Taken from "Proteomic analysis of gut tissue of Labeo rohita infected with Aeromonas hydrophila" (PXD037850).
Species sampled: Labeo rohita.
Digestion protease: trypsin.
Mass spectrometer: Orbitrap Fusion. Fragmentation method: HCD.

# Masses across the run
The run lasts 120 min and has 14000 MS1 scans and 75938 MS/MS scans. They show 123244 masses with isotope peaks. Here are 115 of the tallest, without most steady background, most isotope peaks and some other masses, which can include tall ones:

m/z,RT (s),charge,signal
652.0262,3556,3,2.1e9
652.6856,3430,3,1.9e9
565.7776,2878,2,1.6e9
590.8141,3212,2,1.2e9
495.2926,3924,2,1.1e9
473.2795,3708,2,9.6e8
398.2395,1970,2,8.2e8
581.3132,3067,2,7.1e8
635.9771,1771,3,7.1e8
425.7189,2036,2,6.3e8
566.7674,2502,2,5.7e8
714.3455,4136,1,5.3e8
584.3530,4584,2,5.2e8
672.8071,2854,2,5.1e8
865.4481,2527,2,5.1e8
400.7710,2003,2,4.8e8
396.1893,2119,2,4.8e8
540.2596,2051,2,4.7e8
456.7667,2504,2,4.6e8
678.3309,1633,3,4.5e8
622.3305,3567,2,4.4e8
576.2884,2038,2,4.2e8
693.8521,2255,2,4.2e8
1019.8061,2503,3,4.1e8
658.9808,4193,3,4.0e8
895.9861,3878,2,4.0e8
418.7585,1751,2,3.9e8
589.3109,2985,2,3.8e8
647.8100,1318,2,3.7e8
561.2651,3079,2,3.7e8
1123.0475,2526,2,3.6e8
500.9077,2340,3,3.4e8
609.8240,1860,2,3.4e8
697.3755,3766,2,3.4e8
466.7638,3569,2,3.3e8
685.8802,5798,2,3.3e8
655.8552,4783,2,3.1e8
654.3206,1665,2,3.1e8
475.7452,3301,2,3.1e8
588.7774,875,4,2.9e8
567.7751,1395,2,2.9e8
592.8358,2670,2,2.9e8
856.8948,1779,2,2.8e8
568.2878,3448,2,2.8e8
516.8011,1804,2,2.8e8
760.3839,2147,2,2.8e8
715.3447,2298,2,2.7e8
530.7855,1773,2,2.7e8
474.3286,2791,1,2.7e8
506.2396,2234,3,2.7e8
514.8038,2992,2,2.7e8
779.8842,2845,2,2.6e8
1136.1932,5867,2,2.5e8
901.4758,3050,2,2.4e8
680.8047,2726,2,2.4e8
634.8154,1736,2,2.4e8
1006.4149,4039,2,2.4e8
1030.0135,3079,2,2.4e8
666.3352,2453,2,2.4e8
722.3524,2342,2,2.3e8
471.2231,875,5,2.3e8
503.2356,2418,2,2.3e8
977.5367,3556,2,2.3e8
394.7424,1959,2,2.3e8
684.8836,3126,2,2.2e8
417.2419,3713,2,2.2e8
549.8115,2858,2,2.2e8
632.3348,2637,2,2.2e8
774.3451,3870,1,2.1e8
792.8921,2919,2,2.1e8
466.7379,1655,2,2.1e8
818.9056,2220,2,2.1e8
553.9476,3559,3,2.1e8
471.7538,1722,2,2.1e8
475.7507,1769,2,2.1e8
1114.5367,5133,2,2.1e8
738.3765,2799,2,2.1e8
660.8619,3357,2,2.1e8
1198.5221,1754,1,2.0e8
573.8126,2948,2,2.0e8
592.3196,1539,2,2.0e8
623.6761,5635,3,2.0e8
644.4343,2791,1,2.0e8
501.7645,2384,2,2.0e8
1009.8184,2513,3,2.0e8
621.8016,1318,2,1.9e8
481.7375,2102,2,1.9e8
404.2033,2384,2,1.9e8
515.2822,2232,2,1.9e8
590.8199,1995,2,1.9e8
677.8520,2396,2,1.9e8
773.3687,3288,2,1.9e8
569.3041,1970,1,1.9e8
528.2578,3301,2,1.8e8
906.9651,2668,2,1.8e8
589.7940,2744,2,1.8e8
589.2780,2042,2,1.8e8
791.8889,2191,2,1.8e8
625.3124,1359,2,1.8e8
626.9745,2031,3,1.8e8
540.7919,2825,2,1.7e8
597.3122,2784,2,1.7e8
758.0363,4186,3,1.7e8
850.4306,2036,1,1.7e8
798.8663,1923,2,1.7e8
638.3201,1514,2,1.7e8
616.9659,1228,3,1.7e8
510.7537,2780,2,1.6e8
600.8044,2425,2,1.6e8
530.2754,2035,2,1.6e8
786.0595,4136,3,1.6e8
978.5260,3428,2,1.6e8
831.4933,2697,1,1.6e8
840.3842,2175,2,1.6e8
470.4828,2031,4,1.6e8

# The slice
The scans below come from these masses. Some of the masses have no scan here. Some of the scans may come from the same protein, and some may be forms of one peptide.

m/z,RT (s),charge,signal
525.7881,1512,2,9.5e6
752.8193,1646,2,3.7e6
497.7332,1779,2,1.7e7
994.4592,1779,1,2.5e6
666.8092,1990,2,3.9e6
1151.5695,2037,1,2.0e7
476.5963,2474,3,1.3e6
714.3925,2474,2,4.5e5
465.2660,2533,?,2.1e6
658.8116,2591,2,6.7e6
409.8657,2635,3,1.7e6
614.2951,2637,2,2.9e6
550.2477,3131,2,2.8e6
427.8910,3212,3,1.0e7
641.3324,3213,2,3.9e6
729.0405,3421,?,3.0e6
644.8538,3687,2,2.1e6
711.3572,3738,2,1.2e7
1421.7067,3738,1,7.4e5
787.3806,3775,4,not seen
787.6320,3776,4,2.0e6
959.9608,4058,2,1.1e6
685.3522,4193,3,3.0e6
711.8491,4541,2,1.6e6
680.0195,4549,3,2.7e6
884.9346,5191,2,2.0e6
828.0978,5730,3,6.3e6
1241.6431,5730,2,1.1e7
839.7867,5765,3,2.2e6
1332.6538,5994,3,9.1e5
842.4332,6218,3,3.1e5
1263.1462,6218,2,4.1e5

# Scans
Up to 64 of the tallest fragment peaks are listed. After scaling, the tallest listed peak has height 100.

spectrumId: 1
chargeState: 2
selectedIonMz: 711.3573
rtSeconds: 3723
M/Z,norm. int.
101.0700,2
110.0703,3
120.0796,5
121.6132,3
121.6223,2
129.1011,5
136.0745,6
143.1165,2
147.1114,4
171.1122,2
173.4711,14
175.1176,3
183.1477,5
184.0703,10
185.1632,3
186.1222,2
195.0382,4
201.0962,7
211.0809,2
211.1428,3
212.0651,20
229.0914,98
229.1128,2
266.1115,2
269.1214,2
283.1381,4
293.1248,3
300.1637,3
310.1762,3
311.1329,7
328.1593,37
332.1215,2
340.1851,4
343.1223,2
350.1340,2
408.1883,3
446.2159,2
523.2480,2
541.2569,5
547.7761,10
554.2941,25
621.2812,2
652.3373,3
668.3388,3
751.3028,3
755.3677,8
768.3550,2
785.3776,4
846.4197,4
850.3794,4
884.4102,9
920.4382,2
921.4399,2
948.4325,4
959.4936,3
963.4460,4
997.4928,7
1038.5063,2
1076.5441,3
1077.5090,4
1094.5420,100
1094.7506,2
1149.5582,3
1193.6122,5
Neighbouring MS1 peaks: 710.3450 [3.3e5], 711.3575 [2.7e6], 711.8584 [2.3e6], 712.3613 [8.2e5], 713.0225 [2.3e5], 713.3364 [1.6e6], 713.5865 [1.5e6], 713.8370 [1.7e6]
Rank 1: NNVPLESNPFYK (confident)
Labelled peaks:
120.0796 immonium F
129.1011 y1-H2O
136.0745 immonium Y
147.1114 y1
183.1477 internal PL-CO
201.0962 a2
211.0809 b2-H2O
211.1428 internal PL
212.0651 b2-NH3
229.0914 b2
300.1637 a3
310.1762 y2
311.1329 b3-NH3
328.1593 b3
340.1851 internal PLE
408.1883 b4-NH3
541.2569 internal PLESN
547.7761 y9++
554.2941 y4
668.3388 y5
755.3677 y6
884.4102 y7
948.4325 b9-NH3
997.4928 y8
1076.5441 y9-H2O
1077.5090 y9-NH3
1094.5420 y9
1193.6122 y10

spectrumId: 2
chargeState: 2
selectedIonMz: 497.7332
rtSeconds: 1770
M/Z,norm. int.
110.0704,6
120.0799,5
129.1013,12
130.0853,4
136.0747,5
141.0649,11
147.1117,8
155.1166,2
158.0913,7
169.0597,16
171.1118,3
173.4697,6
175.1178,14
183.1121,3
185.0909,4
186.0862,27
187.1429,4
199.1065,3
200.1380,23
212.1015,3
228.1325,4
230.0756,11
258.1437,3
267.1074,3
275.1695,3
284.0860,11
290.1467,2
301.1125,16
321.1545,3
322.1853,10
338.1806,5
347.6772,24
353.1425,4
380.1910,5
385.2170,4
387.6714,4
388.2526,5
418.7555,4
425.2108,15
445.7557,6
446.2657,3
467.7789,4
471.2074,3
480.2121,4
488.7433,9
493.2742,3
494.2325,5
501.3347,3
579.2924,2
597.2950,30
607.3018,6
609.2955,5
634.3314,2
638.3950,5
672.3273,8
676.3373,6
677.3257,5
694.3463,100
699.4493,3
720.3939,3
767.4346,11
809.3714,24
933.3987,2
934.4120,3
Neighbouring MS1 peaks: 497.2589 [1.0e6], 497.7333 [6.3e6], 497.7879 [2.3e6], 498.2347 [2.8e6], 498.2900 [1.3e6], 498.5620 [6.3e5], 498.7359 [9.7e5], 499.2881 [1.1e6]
Rank 1: ANDPTASYR (confident)
Labelled peaks:
136.0747 immonium Y
158.0913 a2
169.0597 b2-NH3
171.1118 internal PT-CO
175.1178 y1
186.0862 b2
199.1065 internal PT
230.0756 internal ND
284.0860 b3-NH3
290.1467 y5-H2O++
301.1125 b3
321.1545 y2-NH3
338.1806 y2
347.6772 y6++
425.2108 y3
597.2950 y5
676.3373 y6-H2O
677.3257 y6-NH3
694.3463 y6
809.3714 y7
Further peaks fit a co-eluting peptide: NIEHIIQK (2+), giving y1 147.1117, b2 228.1325, y2 275.1695, y3 388.2526, b4 494.2325, y4 501.3347, y5 638.3950, b6 720.3939, y6 767.4346

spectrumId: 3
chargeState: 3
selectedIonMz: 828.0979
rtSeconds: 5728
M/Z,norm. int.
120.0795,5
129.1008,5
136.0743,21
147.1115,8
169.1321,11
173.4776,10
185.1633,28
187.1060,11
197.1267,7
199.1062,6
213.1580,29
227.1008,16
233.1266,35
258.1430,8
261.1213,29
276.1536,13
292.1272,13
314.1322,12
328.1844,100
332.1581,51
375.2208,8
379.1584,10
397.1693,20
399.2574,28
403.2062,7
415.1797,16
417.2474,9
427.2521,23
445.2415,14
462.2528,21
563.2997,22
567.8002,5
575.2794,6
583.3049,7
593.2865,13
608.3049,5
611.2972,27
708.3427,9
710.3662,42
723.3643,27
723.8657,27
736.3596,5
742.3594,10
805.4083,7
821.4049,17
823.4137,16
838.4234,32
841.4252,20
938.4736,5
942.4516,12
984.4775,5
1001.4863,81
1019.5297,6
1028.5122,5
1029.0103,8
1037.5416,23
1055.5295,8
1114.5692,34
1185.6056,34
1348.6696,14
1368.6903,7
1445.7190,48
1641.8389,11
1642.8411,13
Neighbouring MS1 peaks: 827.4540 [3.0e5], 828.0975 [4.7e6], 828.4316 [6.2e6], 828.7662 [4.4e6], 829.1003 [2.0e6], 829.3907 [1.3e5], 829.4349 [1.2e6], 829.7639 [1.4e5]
Rank 1: VLDVPESTPVPYAIYQFTSVEK (confident)
Labelled peaks:
120.0795 immonium F
129.1008 y1-H2O
136.0743 immonium Y
147.1115 y1
169.1321 internal VP-CO
185.1633 a2
187.1060 internal SV
197.1267 internal VP
199.1062 internal TP
213.1580 b2
227.1008 internal PE
233.1266 internal PY-CO
258.1430 y2-H2O
261.1213 internal PY
276.1536 y2
292.1272 internal YQ
314.1322 internal PES
328.1844 b3
332.1581 internal PYA
375.2208 y3
399.2574 a4
415.1797 internal PEST
427.2521 b4
445.2415 internal PYAI
462.2528 y4
563.2997 y5
608.3049 internal PYAIY
611.2972 internal PESTPV
710.3662 y6
723.3643 y12++
723.8657 y12++ isotope
736.3596 internal PYAIYQ
821.4049 y7-NH3
823.4137 b8-H2O
838.4234 y7
841.4252 b8
938.4736 b9
1001.4863 y8
1019.5297 b10-H2O
1028.5122 y18++
1029.0103 y18++ isotope
1037.5416 b10
1114.5692 y9
1185.6056 y10
1348.6696 y11
1368.6903 b13
1445.7190 y12
1641.8389 y14
1642.8411 y14 isotope

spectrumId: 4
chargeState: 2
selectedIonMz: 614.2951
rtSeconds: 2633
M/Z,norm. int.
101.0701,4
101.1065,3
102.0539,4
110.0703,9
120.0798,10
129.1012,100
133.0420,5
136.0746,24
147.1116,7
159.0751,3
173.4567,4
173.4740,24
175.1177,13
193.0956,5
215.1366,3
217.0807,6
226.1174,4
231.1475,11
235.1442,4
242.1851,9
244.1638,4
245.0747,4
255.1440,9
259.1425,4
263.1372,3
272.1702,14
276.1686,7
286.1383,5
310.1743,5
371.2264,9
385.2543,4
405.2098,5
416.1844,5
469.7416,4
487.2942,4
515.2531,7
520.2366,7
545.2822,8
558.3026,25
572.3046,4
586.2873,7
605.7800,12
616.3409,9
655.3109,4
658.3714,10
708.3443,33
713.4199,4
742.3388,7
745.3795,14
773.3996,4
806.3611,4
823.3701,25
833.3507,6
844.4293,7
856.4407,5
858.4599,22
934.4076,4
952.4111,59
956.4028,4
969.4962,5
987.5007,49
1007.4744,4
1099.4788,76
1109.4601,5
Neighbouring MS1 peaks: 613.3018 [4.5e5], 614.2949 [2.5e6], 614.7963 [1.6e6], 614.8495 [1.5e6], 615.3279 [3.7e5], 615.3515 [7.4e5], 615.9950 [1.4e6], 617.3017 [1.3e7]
Rank 1: KFEDYC(+57.02)IPR (confident)
Labelled peaks:
101.1065 a1
102.0539 immonium E
120.0798 immonium F
133.0420 immonium C(cam)
136.0746 immonium Y
175.1177 y1
217.0807 internal ED-CO
245.0747 internal ED
255.1440 y2-NH3
259.1425 b2-NH3
272.1702 y2
276.1686 b2
385.2543 y3
405.2098 b3
520.2366 b4
545.2822 y4
605.7800 precursor-NH3++
708.3443 y5
823.3701 y6
934.4076 y7-H2O
952.4111 y7
956.4028 b7
1099.4788 y8
Further peaks fit a co-eluting peptide: IKELEEALQR (2+), giving b2 242.1851, b3 371.2264, y4 487.2942, y5 616.3409, y6 745.3795, y7 858.4599, y8 987.5007

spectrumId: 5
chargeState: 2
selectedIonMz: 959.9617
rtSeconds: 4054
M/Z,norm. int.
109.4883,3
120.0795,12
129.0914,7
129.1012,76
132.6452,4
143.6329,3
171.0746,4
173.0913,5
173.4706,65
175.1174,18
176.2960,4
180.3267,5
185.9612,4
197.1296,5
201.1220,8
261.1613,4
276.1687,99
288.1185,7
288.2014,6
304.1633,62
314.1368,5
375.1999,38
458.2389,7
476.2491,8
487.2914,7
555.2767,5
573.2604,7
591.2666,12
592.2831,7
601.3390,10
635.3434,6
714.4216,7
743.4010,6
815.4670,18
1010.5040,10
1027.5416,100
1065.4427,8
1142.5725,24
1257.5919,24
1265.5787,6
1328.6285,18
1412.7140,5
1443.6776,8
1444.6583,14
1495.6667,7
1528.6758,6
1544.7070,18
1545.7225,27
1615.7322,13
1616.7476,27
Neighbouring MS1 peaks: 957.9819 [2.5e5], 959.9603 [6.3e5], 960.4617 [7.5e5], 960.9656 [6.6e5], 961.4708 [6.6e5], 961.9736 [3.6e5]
Rank 1: (+57.02)-VFATDADDPDTLNAQLR (likely)
Labelled peaks:
120.0795 immonium F
129.1012 a1
173.0913 internal AT
175.1174 y1
276.1687 a2
288.1185 internal ATD
288.2014 y2
304.1633 b2
375.1999 b3
458.2389 b4-H2O
476.2491 b4
487.2914 y4
573.2604 b5-H2O
591.2666 b5
601.3390 y5
714.4216 y6
815.4670 y7
1010.5040 y9-NH3
1027.5416 y9
1142.5725 y10
1257.5919 y11
1328.6285 y12
1443.6776 y13
1544.7070 y14
1545.7225 y14 isotope
1615.7322 y15

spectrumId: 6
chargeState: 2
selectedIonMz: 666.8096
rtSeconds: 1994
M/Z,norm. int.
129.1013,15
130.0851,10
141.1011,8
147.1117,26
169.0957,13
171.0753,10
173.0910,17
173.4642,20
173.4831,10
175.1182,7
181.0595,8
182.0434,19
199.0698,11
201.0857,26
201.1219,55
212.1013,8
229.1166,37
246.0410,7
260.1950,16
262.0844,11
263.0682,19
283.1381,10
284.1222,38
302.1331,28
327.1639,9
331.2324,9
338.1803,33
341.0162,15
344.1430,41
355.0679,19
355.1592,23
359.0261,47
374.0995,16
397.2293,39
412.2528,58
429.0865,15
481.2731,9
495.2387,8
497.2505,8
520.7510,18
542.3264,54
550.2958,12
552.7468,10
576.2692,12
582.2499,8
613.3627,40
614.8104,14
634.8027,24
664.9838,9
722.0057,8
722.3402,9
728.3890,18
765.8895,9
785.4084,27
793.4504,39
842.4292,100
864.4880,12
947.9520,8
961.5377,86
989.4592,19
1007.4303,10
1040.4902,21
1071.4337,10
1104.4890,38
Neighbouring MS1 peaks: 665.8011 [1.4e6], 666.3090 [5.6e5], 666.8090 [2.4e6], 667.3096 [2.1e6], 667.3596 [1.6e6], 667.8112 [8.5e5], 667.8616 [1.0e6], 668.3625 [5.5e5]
Rank 1: VEDM(+15.99)GGDAPNALK (confident)
Labelled peaks:
129.1013 y1-H2O
130.0851 y1-NH3
147.1117 y1
201.1219 a2
229.1166 b2
260.1950 y2
262.0844 internal M(+15.99)GG
283.1381 internal APN
284.1222 internal DAP
331.2324 y3
344.1430 b3
495.2387 y10++
520.7510 y11-CH4SO++
542.3264 y5
552.7468 y11++
613.3627 y6
634.8027 precursor-CH4SO++
728.3890 y7
785.4084 y8
842.4292 y9
989.4592 y10
1040.4902 y11-CH4SO
1104.4890 y11
Further peaks fit a co-eluting peptide: AETAPAPAAAAPPAK (2+), giving b2 201.0857, b3 302.1331, y4 412.2528, y9 793.4504, y10 864.4880, y11 961.5377

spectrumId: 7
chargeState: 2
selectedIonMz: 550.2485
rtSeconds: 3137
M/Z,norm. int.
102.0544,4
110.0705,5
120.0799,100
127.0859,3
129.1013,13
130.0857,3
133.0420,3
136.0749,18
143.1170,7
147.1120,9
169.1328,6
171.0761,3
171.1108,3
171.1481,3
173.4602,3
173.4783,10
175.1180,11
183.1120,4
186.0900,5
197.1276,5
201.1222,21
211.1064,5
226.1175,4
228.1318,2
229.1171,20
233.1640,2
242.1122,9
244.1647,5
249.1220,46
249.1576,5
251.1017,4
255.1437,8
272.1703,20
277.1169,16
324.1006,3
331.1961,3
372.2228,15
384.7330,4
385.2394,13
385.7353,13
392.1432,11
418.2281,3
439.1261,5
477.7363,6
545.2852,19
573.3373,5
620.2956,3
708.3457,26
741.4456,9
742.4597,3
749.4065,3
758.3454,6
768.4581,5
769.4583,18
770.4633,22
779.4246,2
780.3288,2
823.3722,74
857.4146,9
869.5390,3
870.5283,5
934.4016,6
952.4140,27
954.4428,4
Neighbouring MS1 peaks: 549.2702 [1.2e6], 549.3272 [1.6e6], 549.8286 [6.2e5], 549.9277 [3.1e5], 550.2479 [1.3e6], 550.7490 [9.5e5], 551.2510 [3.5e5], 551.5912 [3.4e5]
Against scan 4, this peptide measures about 128.09 Da lighter. Shared peaks include that scan's y1, y2, y4, y5, y6 and y7. Moved by the same mass: that scan's b3 to 277.1169 (b2 here), b4 to 392.1432 (b3 here).
Rank 1: FEDYC(+57.02)IPR (confident)
Labelled peaks:
102.0544 immonium E
120.0799 immonium F
133.0420 immonium C(cam)
136.0749 immonium Y
175.1180 y1
249.1220 a2
255.1437 y2-NH3
272.1703 y2
277.1169 b2
324.1006 internal YC(+57.02)
392.1432 b3
439.1261 internal DYC(+57.02)
545.2852 y4
708.3457 y5
823.3722 y6
934.4016 y7-H2O
952.4140 y7

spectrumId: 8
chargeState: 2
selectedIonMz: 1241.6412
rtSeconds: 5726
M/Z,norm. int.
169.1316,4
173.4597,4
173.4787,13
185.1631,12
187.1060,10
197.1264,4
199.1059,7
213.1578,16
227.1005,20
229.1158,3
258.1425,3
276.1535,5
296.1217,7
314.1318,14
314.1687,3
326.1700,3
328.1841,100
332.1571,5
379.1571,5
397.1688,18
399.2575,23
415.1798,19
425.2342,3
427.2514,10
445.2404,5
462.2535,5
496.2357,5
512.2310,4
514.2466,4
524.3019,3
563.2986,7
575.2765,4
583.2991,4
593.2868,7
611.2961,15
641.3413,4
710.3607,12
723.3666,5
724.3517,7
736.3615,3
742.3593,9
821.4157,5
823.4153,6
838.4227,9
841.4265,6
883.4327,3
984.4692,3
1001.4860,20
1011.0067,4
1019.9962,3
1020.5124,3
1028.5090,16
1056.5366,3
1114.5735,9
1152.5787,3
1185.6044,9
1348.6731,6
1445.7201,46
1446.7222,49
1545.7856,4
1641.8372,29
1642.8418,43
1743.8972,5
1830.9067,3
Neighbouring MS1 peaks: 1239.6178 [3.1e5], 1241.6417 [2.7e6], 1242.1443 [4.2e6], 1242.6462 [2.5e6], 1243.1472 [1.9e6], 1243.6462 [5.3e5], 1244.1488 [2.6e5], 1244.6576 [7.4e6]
Same neutral mass as scan 3, at another charge and at about the same time. Shared peaks include that scan's y8, y9, y10, y11, y12, y12++, y14 and y18++.
Rank 1: VLDVPESTPVPYAIYQFTSVEK (confident)
Labelled peaks:
169.1316 internal VP-CO
185.1631 a2
187.1060 internal SV
197.1264 internal VP
199.1059 internal TP
213.1578 b2
227.1005 internal PE
229.1158 internal LD
258.1425 y2-H2O
276.1535 y2
296.1217 internal PES-H2O
314.1318 internal PES
326.1700 internal VPE
328.1841 b3
332.1571 internal PYA
399.2575 a4
415.1798 internal PEST
425.2342 internal LDVP
427.2514 b4
445.2404 internal PYAI
462.2535 y4
512.2310 internal PESTP
524.3019 b5
563.2986 y5
611.2961 internal PESTPV
710.3607 y6
723.3666 y12++
736.3615 internal PYAIYQ
821.4157 y14++
823.4153 b8-H2O
838.4227 y7
841.4265 b8
1001.4860 y8
1019.9962 y18-NH3++
1028.5090 y18++
1114.5735 y9
1185.6044 y10
1348.6731 y11
1445.7201 y12
1446.7222 y12 isotope
1641.8372 y14
1642.8418 y14 isotope

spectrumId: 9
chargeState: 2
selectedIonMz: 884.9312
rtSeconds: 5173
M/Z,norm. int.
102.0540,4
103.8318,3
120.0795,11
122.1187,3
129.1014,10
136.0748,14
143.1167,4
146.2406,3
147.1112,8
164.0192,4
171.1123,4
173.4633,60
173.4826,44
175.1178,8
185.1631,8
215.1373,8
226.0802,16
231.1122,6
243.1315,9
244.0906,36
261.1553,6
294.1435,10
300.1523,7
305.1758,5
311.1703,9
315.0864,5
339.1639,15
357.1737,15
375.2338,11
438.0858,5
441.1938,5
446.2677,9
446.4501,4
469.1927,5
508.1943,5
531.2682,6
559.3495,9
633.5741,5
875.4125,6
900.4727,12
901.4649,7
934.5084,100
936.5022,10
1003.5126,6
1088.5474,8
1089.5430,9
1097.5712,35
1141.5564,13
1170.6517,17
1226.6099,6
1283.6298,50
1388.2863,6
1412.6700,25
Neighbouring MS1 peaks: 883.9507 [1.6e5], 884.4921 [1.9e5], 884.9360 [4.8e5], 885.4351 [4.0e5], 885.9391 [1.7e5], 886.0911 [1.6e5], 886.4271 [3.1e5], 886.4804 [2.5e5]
Rank 1: ENLEGEYPMFLATVR (confident)
Labelled peaks:
102.0540 a1
120.0795 immonium F
136.0748 immonium Y
175.1178 y1
215.1373 internal LE-CO
226.0802 b2-H2O
243.1315 internal LE
244.0906 b2
261.1553 internal FL
300.1523 internal LEG
339.1639 b3-H2O
357.1737 b3
375.2338 y3
446.2677 y4
469.1927 b4-NH3
559.3495 y5
934.5084 y8
1097.5712 y9
1226.6099 y10
1283.6298 y11
1412.6700 y12

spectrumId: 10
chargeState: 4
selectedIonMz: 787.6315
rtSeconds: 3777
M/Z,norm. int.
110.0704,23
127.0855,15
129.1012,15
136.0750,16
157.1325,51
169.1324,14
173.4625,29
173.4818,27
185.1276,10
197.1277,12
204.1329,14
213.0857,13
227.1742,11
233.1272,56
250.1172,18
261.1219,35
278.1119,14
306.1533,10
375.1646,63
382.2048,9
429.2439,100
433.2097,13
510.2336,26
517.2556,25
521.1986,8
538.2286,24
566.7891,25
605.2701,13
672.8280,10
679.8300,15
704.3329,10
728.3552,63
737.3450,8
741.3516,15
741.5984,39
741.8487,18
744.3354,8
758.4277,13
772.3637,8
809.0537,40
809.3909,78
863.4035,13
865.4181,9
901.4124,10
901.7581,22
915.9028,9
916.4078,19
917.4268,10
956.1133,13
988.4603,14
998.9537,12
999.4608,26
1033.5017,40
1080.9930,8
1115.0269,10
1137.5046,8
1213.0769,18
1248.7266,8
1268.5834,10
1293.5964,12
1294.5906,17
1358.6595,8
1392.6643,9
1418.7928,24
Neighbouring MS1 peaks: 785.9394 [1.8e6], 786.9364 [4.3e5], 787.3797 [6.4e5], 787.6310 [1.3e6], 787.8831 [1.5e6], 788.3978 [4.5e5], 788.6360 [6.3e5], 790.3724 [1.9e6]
Rank 1: AIPYNYPVPVRDDGNMPDVPAHPSDPQGK via the M+1 peak (probable)
Labelled peaks:
110.0704 immonium H
129.1012 y1-H2O
136.0750 immonium Y
157.1325 a2
169.1324 internal PV-CO
185.1276 b2
197.1277 internal PV
204.1329 y2
213.0857 internal PD
233.1272 internal PY-CO
250.1172 internal YN-CO
261.1219 internal PY
278.1119 internal YN
306.1533 internal PAH
375.1646 internal PYN
429.2439 y4
433.2097 y8++
517.2556 y10++
538.2286 internal PYNY
566.7891 y11++
672.8280 y13++
704.3329 b6-H2O
728.3552 y7
741.3516 y27++++
741.5984 y27++++ isotope
741.8487 y27++++ 2nd isotope
809.0537 y23+++
809.3909 y23+++ isotope
863.4035 y24+++
865.4181 y8
998.9537 b18-H2O++
999.4608 b18-NH3++
1033.5017 y10
1115.0269 y21++
1213.0769 y23++
1293.5964 b24-NH3++

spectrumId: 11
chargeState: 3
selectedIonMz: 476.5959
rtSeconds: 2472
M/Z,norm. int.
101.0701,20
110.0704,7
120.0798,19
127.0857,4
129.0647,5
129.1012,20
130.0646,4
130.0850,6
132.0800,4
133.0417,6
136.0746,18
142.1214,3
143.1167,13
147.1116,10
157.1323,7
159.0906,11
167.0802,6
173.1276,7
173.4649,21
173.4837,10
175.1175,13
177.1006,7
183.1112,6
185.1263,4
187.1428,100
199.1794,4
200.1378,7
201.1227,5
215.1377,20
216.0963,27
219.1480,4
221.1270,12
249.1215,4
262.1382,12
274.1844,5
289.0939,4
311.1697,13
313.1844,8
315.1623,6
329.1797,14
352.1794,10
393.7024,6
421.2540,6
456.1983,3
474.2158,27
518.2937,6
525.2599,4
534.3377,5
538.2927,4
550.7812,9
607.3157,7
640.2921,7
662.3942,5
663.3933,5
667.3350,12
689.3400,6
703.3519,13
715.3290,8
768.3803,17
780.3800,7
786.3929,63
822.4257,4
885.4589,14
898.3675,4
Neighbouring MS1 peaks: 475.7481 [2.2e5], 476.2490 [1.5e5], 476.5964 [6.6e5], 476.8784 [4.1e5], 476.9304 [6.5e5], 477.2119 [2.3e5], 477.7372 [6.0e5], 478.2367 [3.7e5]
Rank 1: TLLSQVPSKPDDK (confident)
Labelled peaks:
101.0701 immonium Q
129.1012 y1-H2O
130.0850 y1-NH3
147.1116 y1
173.1276 internal LS-CO
183.1112 internal LS-H2O
187.1428 a2
201.1227 internal LS
215.1377 b2
216.0963 internal SQ
262.1382 y2
311.1697 internal LSQ-H2O
313.1844 internal PSK
315.1623 internal SQV
329.1797 internal LSQ
393.7024 y7++
474.2158 y4
525.2599 internal PSKPD
550.7812 y10++
607.3157 y11++
640.2921 internal PSKPDD
689.3400 y6
768.3803 y7-H2O
786.3929 y7
885.4589 y8

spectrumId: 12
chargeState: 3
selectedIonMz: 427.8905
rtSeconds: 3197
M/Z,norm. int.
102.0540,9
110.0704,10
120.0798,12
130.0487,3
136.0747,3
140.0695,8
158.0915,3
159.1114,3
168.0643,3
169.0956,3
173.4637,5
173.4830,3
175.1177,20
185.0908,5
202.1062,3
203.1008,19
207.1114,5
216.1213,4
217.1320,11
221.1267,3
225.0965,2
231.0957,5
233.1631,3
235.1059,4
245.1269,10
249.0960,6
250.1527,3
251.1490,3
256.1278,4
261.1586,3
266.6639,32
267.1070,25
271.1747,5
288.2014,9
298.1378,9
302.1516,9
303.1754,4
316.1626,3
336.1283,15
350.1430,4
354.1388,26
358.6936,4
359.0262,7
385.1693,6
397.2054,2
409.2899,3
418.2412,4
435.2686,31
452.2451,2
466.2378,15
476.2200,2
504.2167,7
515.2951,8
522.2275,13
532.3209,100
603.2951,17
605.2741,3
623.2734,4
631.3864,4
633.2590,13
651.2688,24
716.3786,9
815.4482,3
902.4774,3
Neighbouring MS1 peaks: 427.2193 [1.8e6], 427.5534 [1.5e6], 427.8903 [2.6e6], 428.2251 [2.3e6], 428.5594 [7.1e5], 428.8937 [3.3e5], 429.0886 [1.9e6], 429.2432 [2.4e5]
Rank 1: EHSPAEVPFLR (confident)
Labelled peaks:
102.0540 a1
110.0704 immonium H
120.0798 immonium F
158.0915 y1-NH3
169.0956 internal PA
175.1177 y1
185.0908 internal SP
217.1320 internal PF-CO
225.0965 internal HS
233.1631 internal FL-CO
245.1269 internal PF
249.0960 b2-H2O
256.1278 internal SPA
261.1586 internal FL
266.6639 y4++
267.1070 b2
271.1747 y2-NH3
288.2014 y2
298.1378 internal PAE
336.1283 b3-H2O
354.1388 b3
385.1693 internal SPAE
397.2054 internal PAEV
418.2412 y3-NH3
435.2686 y3
504.2167 b5-H2O
515.2951 y4-NH3
522.2275 b5
532.3209 y4
623.2734 a6
631.3864 y5
633.2590 b6-H2O
651.2688 b6
Further peaks fit a co-eluting peptide: TEFSVLHYAGR (3+), giving b2 231.0957, y3 303.1754, y4 466.2378, y5 603.2951, y6 716.3786, y7 815.4482, y8 902.4774

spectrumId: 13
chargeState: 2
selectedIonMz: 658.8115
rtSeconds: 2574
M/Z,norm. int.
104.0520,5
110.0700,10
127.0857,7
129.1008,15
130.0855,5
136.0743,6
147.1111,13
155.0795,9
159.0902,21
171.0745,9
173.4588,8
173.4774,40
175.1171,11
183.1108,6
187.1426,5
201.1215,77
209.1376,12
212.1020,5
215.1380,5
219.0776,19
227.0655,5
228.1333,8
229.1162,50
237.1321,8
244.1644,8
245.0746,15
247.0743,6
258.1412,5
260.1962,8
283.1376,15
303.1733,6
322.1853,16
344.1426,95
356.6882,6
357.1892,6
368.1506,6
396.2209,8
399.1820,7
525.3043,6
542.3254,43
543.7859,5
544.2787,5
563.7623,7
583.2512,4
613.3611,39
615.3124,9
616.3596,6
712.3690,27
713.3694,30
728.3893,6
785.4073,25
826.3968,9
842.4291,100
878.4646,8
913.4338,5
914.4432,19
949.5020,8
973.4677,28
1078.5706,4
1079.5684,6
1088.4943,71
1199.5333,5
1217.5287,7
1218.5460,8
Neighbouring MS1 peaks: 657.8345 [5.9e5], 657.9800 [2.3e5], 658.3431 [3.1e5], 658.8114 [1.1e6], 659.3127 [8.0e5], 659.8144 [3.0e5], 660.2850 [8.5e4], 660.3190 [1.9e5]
Relative to scan 6, this peptide measures about 16.00 Da lighter. Shared peaks include scan 6's b3, y1, y2, y5, y6, y7, y8 and y9. Moved by the same mass: that scan's y10 to 973.4677, y11 to 1088.4943.
Rank 1: VEDMGGDAPNALK (confident)
Labelled peaks:
104.0520 immonium M
129.1008 y1-H2O
130.0855 y1-NH3
147.1111 y1
201.1215 a2
212.1020 internal PN
219.0776 internal DM-CO
227.0655 internal ED-H2O
229.1162 b2
245.0746 internal ED
247.0743 internal DM
260.1962 y2
283.1376 internal APN
344.1426 b3
396.2209 internal PNAL
542.3254 y5
613.3611 y6
728.3893 y7
785.4073 y8
842.4291 y9
973.4677 y10
1088.4943 y11
1199.5333 y12-H2O
1217.5287 y12

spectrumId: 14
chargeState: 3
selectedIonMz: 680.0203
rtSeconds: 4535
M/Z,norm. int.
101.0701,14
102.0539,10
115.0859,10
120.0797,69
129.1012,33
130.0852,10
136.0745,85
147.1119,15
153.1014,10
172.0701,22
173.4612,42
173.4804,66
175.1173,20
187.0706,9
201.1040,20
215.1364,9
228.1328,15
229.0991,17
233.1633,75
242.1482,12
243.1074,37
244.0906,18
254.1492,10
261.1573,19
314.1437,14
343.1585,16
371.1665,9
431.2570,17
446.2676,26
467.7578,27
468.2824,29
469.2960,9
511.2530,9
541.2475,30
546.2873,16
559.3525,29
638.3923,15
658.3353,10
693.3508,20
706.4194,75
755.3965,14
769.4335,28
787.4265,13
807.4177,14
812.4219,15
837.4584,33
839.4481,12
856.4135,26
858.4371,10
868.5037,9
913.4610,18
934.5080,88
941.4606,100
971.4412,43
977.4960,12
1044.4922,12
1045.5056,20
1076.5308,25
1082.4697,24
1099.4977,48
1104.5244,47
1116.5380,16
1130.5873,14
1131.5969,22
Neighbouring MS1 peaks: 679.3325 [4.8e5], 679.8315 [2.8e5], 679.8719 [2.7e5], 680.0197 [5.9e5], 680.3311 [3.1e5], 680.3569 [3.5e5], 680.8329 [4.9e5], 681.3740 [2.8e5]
Relative to scan 9, this peptide measures about 269.19 Da heavier. The peaks in common include that scan's y1, y4, y5 and y8.
Rank 1: LRENLEGEYPMFLATVR (confident)
Labelled peaks:
102.0539 immonium E
120.0797 immonium F
136.0745 immonium Y
175.1173 y1
446.2676 y4
467.7578 y8++
559.3525 y5
706.4194 y6
755.3965 b6
812.4219 b7
837.4584 y7
913.4610 a8
934.5080 y8
941.4606 b8
1076.5308 a9
1104.5244 b9
Further peaks fit a co-eluting peptide: FLQDYFDGNLK (2+), giving y1 147.1119, b2 261.1573, y4 431.2570, y5 546.2873, y6 693.3508, y7 856.4135, y8 971.4412, y9 1099.4977

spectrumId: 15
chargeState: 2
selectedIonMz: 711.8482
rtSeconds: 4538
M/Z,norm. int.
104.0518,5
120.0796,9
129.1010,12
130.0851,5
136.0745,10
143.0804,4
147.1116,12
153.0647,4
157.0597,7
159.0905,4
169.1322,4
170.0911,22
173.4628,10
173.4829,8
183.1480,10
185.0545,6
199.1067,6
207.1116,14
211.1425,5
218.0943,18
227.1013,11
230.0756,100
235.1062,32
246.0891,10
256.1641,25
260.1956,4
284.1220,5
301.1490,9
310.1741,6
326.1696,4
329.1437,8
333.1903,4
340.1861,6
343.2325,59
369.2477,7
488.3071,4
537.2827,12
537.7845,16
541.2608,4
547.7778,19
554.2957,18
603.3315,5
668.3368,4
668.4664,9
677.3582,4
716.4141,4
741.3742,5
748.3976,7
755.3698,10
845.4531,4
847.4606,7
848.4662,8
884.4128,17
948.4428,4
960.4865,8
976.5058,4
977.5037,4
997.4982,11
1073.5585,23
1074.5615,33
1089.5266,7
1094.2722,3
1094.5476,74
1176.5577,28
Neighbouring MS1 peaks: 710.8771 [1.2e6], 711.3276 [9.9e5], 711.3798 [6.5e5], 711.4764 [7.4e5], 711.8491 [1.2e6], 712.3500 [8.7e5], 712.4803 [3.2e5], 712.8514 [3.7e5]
Compared with scan 1, this peptide measures about 0.98 Da heavier. Recurring here: that scan's y1, y2, y4, y7, y8, y9 and y9++. Shifted by that mass: scan 1's b2 to 230.0756, b3 to 329.1437.
Rank 1: NN(+0.98)VPLESNPFYK (possible); or N(+0.98)NVPLESNPFYK (possible)
Positional isomers that this scan does not fully resolve.
Labelled peaks for the first candidate:
120.0796 immonium F
129.1010 y1-H2O
130.0851 y1-NH3
136.0745 immonium Y
147.1116 y1
230.0756 b2
301.1490 a3
310.1741 y2
329.1437 b3
340.1861 internal PLE
541.2608 internal PLESN
547.7778 y9++
554.2957 y4
884.4128 y7
948.4428 b9-H2O
997.4982 y8
1094.5476 y9

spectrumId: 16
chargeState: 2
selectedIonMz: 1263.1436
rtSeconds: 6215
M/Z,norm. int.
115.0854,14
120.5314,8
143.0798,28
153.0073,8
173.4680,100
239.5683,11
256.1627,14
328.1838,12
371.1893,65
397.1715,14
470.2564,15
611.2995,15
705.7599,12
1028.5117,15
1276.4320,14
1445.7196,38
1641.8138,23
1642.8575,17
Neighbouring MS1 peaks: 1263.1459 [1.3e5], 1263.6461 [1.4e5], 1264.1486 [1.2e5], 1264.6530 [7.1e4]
Rank 1: (+43.01)-VLDVPESTPVPYAIYQFTSVEK (possible)
Labelled peaks:
115.0854 a1
143.0798 b1
256.1627 b2
328.1838 internal LDV
371.1893 b3
470.2564 b4
611.2995 internal PESTPV
1028.5117 y18++
1445.7196 y12

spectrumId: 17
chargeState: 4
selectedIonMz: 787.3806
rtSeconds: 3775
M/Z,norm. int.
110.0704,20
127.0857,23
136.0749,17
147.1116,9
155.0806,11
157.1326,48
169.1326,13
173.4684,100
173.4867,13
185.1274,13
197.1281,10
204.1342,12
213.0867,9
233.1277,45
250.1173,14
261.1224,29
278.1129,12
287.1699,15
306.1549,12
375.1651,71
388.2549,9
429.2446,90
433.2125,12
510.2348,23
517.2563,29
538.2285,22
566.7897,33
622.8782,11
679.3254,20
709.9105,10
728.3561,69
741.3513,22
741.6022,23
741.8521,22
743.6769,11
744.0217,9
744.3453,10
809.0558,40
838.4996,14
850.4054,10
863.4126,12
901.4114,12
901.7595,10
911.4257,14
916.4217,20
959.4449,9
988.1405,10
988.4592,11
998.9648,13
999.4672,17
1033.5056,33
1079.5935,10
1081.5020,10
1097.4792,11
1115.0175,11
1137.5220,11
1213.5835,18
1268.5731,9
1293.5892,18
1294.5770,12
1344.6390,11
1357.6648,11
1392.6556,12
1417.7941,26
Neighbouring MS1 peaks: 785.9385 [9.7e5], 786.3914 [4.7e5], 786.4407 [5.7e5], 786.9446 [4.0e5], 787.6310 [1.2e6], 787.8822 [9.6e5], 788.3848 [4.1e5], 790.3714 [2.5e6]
Rank 1: AIPYNYPVPVRDDGNMPDVPAHPSDPQGK (probable)
Labelled peaks:
110.0704 immonium H
136.0749 immonium Y
147.1116 y1
157.1326 a2
169.1326 internal PV-CO
185.1274 b2
197.1281 internal PV
204.1342 y2
213.0867 internal PD
233.1277 internal PY-CO
250.1173 internal YN-CO
261.1224 internal PY
278.1129 internal YN
306.1549 internal PAH
375.1651 internal PYN
429.2446 y4
433.2125 y8++
517.2563 y10++
538.2285 internal PYNY
566.7897 y11++
728.3561 y7
741.3513 y27++++
741.6022 y27++++ isotope
741.8521 y27++++ 2nd isotope
743.6769 y21+++
809.0558 y23+++
863.4126 y24+++
901.4114 y25+++
988.1405 y27+++
998.9648 b18-H2O++
999.4672 b18-NH3++
1033.5056 y10
1115.0175 y21++
1293.5892 b24-NH3++
1344.6390 y13

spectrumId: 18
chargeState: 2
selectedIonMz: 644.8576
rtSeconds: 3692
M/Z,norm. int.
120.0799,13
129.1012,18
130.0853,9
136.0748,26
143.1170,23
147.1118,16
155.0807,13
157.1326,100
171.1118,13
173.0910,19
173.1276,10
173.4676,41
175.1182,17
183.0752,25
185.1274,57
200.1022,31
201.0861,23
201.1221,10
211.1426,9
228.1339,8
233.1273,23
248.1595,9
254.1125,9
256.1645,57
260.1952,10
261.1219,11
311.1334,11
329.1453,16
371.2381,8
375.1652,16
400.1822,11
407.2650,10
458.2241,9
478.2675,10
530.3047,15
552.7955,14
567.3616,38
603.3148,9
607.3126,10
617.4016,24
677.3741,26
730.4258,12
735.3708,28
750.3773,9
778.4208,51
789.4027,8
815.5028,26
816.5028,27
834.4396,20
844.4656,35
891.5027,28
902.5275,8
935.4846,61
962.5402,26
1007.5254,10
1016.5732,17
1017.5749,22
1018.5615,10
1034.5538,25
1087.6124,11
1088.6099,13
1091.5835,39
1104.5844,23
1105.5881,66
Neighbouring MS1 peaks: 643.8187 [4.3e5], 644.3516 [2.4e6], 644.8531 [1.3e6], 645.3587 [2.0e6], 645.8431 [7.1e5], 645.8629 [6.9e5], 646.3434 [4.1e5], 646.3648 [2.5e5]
Rank 1: AIPYNYPVPVR (confident)
Labelled peaks:
136.0748 immonium Y
157.1326 a2
175.1182 y1
185.1274 b2
371.2381 y3
375.1652 internal PYN
552.7955 y9++
567.3616 y5
730.4258 y6
844.4656 y7
1007.5254 y8
1104.5844 y9
Further peaks fit a co-eluting peptide: EAAGGSPTPLFLK (2+), giving y1 147.1118, b2 201.0861, y2 260.1952, b4 329.1453, y3 407.2650, y5 617.4016, y7 815.5028, y8 902.5275, y10 1016.5732, y11 1087.6124

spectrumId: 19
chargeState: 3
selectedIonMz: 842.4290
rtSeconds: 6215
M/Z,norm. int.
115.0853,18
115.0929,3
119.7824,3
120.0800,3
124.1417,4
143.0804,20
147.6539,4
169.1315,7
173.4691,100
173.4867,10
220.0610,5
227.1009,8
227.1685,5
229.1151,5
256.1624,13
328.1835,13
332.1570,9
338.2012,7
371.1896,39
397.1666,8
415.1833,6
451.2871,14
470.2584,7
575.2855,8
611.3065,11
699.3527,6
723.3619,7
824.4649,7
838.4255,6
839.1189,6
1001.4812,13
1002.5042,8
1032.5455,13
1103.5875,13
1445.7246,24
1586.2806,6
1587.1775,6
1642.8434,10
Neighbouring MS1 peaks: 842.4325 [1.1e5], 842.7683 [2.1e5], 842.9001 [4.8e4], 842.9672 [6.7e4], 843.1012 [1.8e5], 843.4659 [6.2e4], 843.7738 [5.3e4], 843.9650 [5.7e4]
Rank 1: (+43.01)-VLDVPESTPVPYAIYQFTSVEK (possible)
Labelled peaks:
115.0853 a1
120.0800 immonium F
143.0804 b1
256.1624 b2
328.1835 internal LDV
332.1570 internal PYA
371.1896 b3
470.2584 b4
723.3619 y12++
838.4255 y7
1001.4812 y8
1445.7246 y12

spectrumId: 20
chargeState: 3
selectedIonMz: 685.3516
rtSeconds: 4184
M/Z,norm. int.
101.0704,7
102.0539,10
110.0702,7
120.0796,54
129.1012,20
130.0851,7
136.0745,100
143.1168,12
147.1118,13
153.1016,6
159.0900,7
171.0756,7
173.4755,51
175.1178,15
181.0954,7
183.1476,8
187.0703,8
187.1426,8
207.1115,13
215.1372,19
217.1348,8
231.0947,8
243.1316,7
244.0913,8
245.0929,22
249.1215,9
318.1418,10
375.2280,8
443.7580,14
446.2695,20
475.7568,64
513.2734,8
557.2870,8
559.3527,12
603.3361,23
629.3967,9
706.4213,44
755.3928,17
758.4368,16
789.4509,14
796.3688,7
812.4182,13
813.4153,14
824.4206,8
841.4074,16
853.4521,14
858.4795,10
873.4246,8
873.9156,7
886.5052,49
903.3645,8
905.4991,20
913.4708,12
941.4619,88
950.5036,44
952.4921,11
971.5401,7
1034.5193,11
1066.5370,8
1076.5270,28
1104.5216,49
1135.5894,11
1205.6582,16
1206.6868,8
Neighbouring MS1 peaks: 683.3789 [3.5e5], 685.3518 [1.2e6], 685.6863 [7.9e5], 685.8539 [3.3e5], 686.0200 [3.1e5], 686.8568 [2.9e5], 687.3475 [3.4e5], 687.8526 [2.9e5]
Compared with scan 14, the neutral mass is about 15.99 Da heavier. Shared peaks include that scan's b6, b7, b8, b9, y1, y4, y5 and y6. Moved by the same mass, divided by the ion's charge: scan 14's y7 to 853.4521, y8 to 950.5036, y8++ to 475.7568.
Rank 1: LRENLEGEYPM(+15.99)FLATVR (confident)
Labelled peaks:
102.0539 immonium E
120.0796 immonium F
136.0745 immonium Y
175.1178 y1
187.0703 internal EG
215.1372 internal LE-CO
243.1316 internal LE
244.0913 internal EN
245.0929 internal PM(+15.99)
375.2280 y3
443.7580 y8-CH4SO++
446.2695 y4
475.7568 y8++
513.2734 b4
557.2870 y9++
559.3527 y5
706.4213 y6
755.3928 b6
789.4509 y7-CH4SO
796.3688 b13-NH3++
812.4182 b7
853.4521 y7
886.5052 y8-CH4SO
913.4708 a8
941.4619 b8
950.5036 y8
1076.5270 a9
1104.5216 b9

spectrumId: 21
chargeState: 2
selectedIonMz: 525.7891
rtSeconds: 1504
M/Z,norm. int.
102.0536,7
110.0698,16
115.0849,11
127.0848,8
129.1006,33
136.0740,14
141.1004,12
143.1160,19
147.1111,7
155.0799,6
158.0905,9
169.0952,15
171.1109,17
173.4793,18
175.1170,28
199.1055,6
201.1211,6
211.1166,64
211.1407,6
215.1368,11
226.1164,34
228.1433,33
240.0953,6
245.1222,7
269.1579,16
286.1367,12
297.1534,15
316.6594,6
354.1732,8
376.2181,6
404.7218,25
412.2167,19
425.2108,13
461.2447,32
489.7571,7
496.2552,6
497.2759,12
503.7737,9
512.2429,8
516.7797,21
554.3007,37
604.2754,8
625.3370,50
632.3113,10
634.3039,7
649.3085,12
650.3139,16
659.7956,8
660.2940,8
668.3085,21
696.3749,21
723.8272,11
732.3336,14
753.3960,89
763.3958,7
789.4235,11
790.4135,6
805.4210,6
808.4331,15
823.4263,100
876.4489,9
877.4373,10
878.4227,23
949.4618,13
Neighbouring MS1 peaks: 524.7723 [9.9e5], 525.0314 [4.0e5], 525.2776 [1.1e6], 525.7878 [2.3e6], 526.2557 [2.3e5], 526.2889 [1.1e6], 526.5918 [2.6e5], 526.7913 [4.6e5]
Rank 1: ARPTISYSR (confident)
Labelled peaks:
136.0740 immonium Y
158.0905 y1-NH3
175.1170 y1
211.1166 b2-NH3
228.1433 b2
245.1222 y2-NH3
412.2167 y7++
425.2108 y3
512.2429 y4
516.7797 precursor-H2O++
625.3370 y5
789.4235 b7
805.4210 y7-H2O
823.4263 y7
876.4489 b8

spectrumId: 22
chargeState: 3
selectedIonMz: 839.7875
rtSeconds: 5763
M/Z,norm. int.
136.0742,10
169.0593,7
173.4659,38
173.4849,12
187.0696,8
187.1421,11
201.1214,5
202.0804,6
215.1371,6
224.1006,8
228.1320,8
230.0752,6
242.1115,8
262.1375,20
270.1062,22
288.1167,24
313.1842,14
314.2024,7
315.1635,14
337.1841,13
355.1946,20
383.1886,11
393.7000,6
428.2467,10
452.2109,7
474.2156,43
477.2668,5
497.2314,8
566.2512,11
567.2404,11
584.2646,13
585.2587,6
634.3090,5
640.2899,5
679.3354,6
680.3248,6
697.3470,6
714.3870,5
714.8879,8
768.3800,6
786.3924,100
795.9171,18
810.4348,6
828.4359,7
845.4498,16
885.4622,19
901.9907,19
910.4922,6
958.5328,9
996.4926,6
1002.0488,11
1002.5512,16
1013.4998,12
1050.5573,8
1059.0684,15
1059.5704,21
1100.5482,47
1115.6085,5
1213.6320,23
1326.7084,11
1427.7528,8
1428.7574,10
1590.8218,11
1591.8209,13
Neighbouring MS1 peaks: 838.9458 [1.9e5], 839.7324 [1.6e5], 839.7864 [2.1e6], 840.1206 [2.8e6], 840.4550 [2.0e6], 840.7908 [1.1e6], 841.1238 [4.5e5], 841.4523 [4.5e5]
Compared with scan 11, this peptide measures about 1089.57 Da heavier. Recurring here: scan 11's y2, y4, y7, y7++ and y8.
Rank 1: EGTLNSLLVYTLLSQVPSKPDDK (confident)
Labelled peaks:
136.0742 immonium Y
169.0593 b2-H2O
187.0696 b2
187.1421 internal TL-CO
201.1214 internal SL
202.0804 internal NS
215.1371 internal TL
228.1320 internal LN
262.1375 y2
270.1062 b3-H2O
288.1167 b3
313.1842 internal PSK
314.2024 internal SLL
315.1635 internal LNS
383.1886 b4-H2O
393.7000 y7++
428.2467 internal LNSL
474.2156 y4
477.2668 internal LVYT
497.2314 b5-H2O
584.2646 b6-H2O
640.2899 internal PSKPDD
697.3470 b7-H2O
714.3870 y13++
714.8879 y13++ isotope
768.3800 y7-H2O
786.3924 y7
795.9171 y14++
810.4348 b8-H2O
828.4359 b8
845.4498 y15++
885.4622 y8
901.9907 y16++
958.5328 y17++
996.4926 y9-NH3
1002.0488 y18++
1002.5512 y18++ isotope
1050.5573 y19-NH3++
1059.0684 y19++
1059.5704 y19++ isotope
1100.5482 y10
1115.6085 y20++
1213.6320 y11
1326.7084 y12
1427.7528 y13
1428.7574 y13 isotope
1590.8218 y14
1591.8209 y14 isotope

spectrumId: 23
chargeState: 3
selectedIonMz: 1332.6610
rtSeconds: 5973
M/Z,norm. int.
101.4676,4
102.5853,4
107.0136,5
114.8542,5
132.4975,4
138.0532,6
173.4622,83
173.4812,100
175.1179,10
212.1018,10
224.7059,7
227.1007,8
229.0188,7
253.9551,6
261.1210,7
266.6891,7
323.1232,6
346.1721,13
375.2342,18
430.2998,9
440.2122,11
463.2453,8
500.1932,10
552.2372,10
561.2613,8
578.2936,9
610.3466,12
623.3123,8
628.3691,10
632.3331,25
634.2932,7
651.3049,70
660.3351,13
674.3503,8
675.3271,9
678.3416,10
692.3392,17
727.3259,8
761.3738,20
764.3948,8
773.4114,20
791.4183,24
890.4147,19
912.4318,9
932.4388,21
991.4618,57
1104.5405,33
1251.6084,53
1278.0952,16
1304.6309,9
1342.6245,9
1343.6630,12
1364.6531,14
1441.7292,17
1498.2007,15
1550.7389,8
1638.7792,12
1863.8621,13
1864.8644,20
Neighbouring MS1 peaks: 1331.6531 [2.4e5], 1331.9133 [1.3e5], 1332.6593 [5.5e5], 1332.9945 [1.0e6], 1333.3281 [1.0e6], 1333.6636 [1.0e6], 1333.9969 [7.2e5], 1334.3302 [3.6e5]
Rank 1: YSIVSQIPNPENVPYFGINPESGEIFITEEGAESLR (probable)
Labelled peaks:
175.1179 y1
212.1018 internal PN
227.1007 internal PE
261.1210 internal PY
346.1721 b3-H2O
375.2342 y3
440.2122 internal PENV
463.2453 b4
500.1932 internal PESGE
552.2372 internal PNPEN
578.2936 internal PYFGI
632.3331 y6
651.3049 internal PNPENV
660.3351 b6-H2O
674.3503 y12-NH3++
678.3416 b6
692.3392 internal PYFGIN
761.3738 y7
773.4114 b7-H2O
791.4183 b7
890.4147 y8
932.4388 y17++
991.4618 y9
1104.5405 y10
1251.6084 y11
1278.0952 y23++
1441.7292 b13
1550.7389 y14
1863.8621 y17
1864.8644 y17 isotope

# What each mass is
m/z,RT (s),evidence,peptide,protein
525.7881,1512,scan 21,ARPTISYSR,Cadherin-17-like protein (A0A498NEK9)
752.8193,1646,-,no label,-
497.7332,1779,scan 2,ANDPTASYR,Cadherin-17-like protein (A0A498NEK9)
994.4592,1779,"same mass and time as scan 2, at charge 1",ANDPTASYR,Cadherin-17-like protein (A0A498NEK9)
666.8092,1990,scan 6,VEDM(+15.99)GGDAPNALK,a variant or close relative of Cadherin-17-like protein (A0A498NEK9)
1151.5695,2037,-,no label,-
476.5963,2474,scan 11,TLLSQVPSKPDDK,Cadherin-17-like protein (A0A498NEK9)
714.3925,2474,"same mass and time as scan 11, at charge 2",TLLSQVPSKPDDK,Cadherin-17-like protein (A0A498NEK9)
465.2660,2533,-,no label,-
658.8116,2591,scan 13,VEDMGGDAPNALK,a variant or close relative of Cadherin-17-like protein (A0A498NEK9)
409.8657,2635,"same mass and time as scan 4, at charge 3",KFEDYC(+57.02)IPR,Cadherin-17-like protein (A0A498NEK9)
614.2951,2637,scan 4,KFEDYC(+57.02)IPR,Cadherin-17-like protein (A0A498NEK9)
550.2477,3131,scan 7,FEDYC(+57.02)IPR,Cadherin-17-like protein (A0A498NEK9)
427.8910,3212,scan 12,EHSPAEVPFLR,Cadherin-17-like protein (A0A498NEK9)
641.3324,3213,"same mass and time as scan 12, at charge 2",EHSPAEVPFLR,Cadherin-17-like protein (A0A498NEK9)
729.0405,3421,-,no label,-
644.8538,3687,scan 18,AIPYNYPVPVR,NADH dehydrogenase [ubiquinone] 1 alpha subcomplex subunit 3 (A0ABQ8M0Q5)
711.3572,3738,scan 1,NNVPLESNPFYK,Cadherin-17-like protein (A0A498NEK9)
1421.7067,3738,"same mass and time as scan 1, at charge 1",NNVPLESNPFYK,Cadherin-17-like protein (A0A498NEK9)
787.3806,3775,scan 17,AIPYNYPVPVRDDGNMPDVPAHPSDPQGK,NADH dehydrogenase [ubiquinone] 1 alpha subcomplex subunit 3 (A0ABQ8M0Q5)
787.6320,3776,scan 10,AIPYNYPVPVRDDGNMPDVPAHPSDPQGK via the M+1 peak,NADH dehydrogenase [ubiquinone] 1 alpha subcomplex subunit 3 (A0ABQ8M0Q5)
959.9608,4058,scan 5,(+57.02)-VFATDADDPDTLNAQLR (uncertain),"Cadherin-17-like protein (A0A498NEK9), if the peptide is right"
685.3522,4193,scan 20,LRENLEGEYPM(+15.99)FLATVR,Cadherin-17-like protein (A0A498NEK9)
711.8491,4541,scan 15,NN(+0.98)VPLESNPFYK (site uncertain),Cadherin-17-like protein (A0A498NEK9)
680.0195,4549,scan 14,LRENLEGEYPMFLATVR,Cadherin-17-like protein (A0A498NEK9)
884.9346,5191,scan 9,ENLEGEYPMFLATVR,Cadherin-17-like protein (A0A498NEK9)
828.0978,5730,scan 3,VLDVPESTPVPYAIYQFTSVEK,a variant or close relative of Cadherin-17-like protein (A0A498NEK9)
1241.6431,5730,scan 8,VLDVPESTPVPYAIYQFTSVEK,a variant or close relative of Cadherin-17-like protein (A0A498NEK9)
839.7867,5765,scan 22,EGTLNSLLVYTLLSQVPSKPDDK,Cadherin-17-like protein (A0A498NEK9)
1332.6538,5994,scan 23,YSIVSQIPNPENVPYFGINPESGEIFITEEGAESLR,Cadherin-17-like protein (A0A498NEK9)
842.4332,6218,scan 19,(+43.01)-VLDVPESTPVPYAIYQFTSVEK (only a guess),"a variant or close relative of Cadherin-17-like protein (A0A498NEK9), if the peptide is right"
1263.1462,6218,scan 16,(+43.01)-VLDVPESTPVPYAIYQFTSVEK (only a guess),"a variant or close relative of Cadherin-17-like protein (A0A498NEK9), if the peptide is right"

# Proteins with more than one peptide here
- Scans 1, 2, 3, 4, 6, 7, 8, 9, 11, 12, 13, 14, 15, 20, 21, 22 and 23: 13 peptides of Cadherin-17-like protein (ROHU_005002, A0A498NEK9) or of its close relatives. Scans 5, 16 and 19 may belong here too.
- Scans 10, 17 and 18: 2 peptides of NADH dehydrogenase [ubiquinone] 1 alpha subcomplex subunit 3 (H4Q32_024432, A0ABQ8M0Q5). These scans cover residues 55-83 of its 91 residues.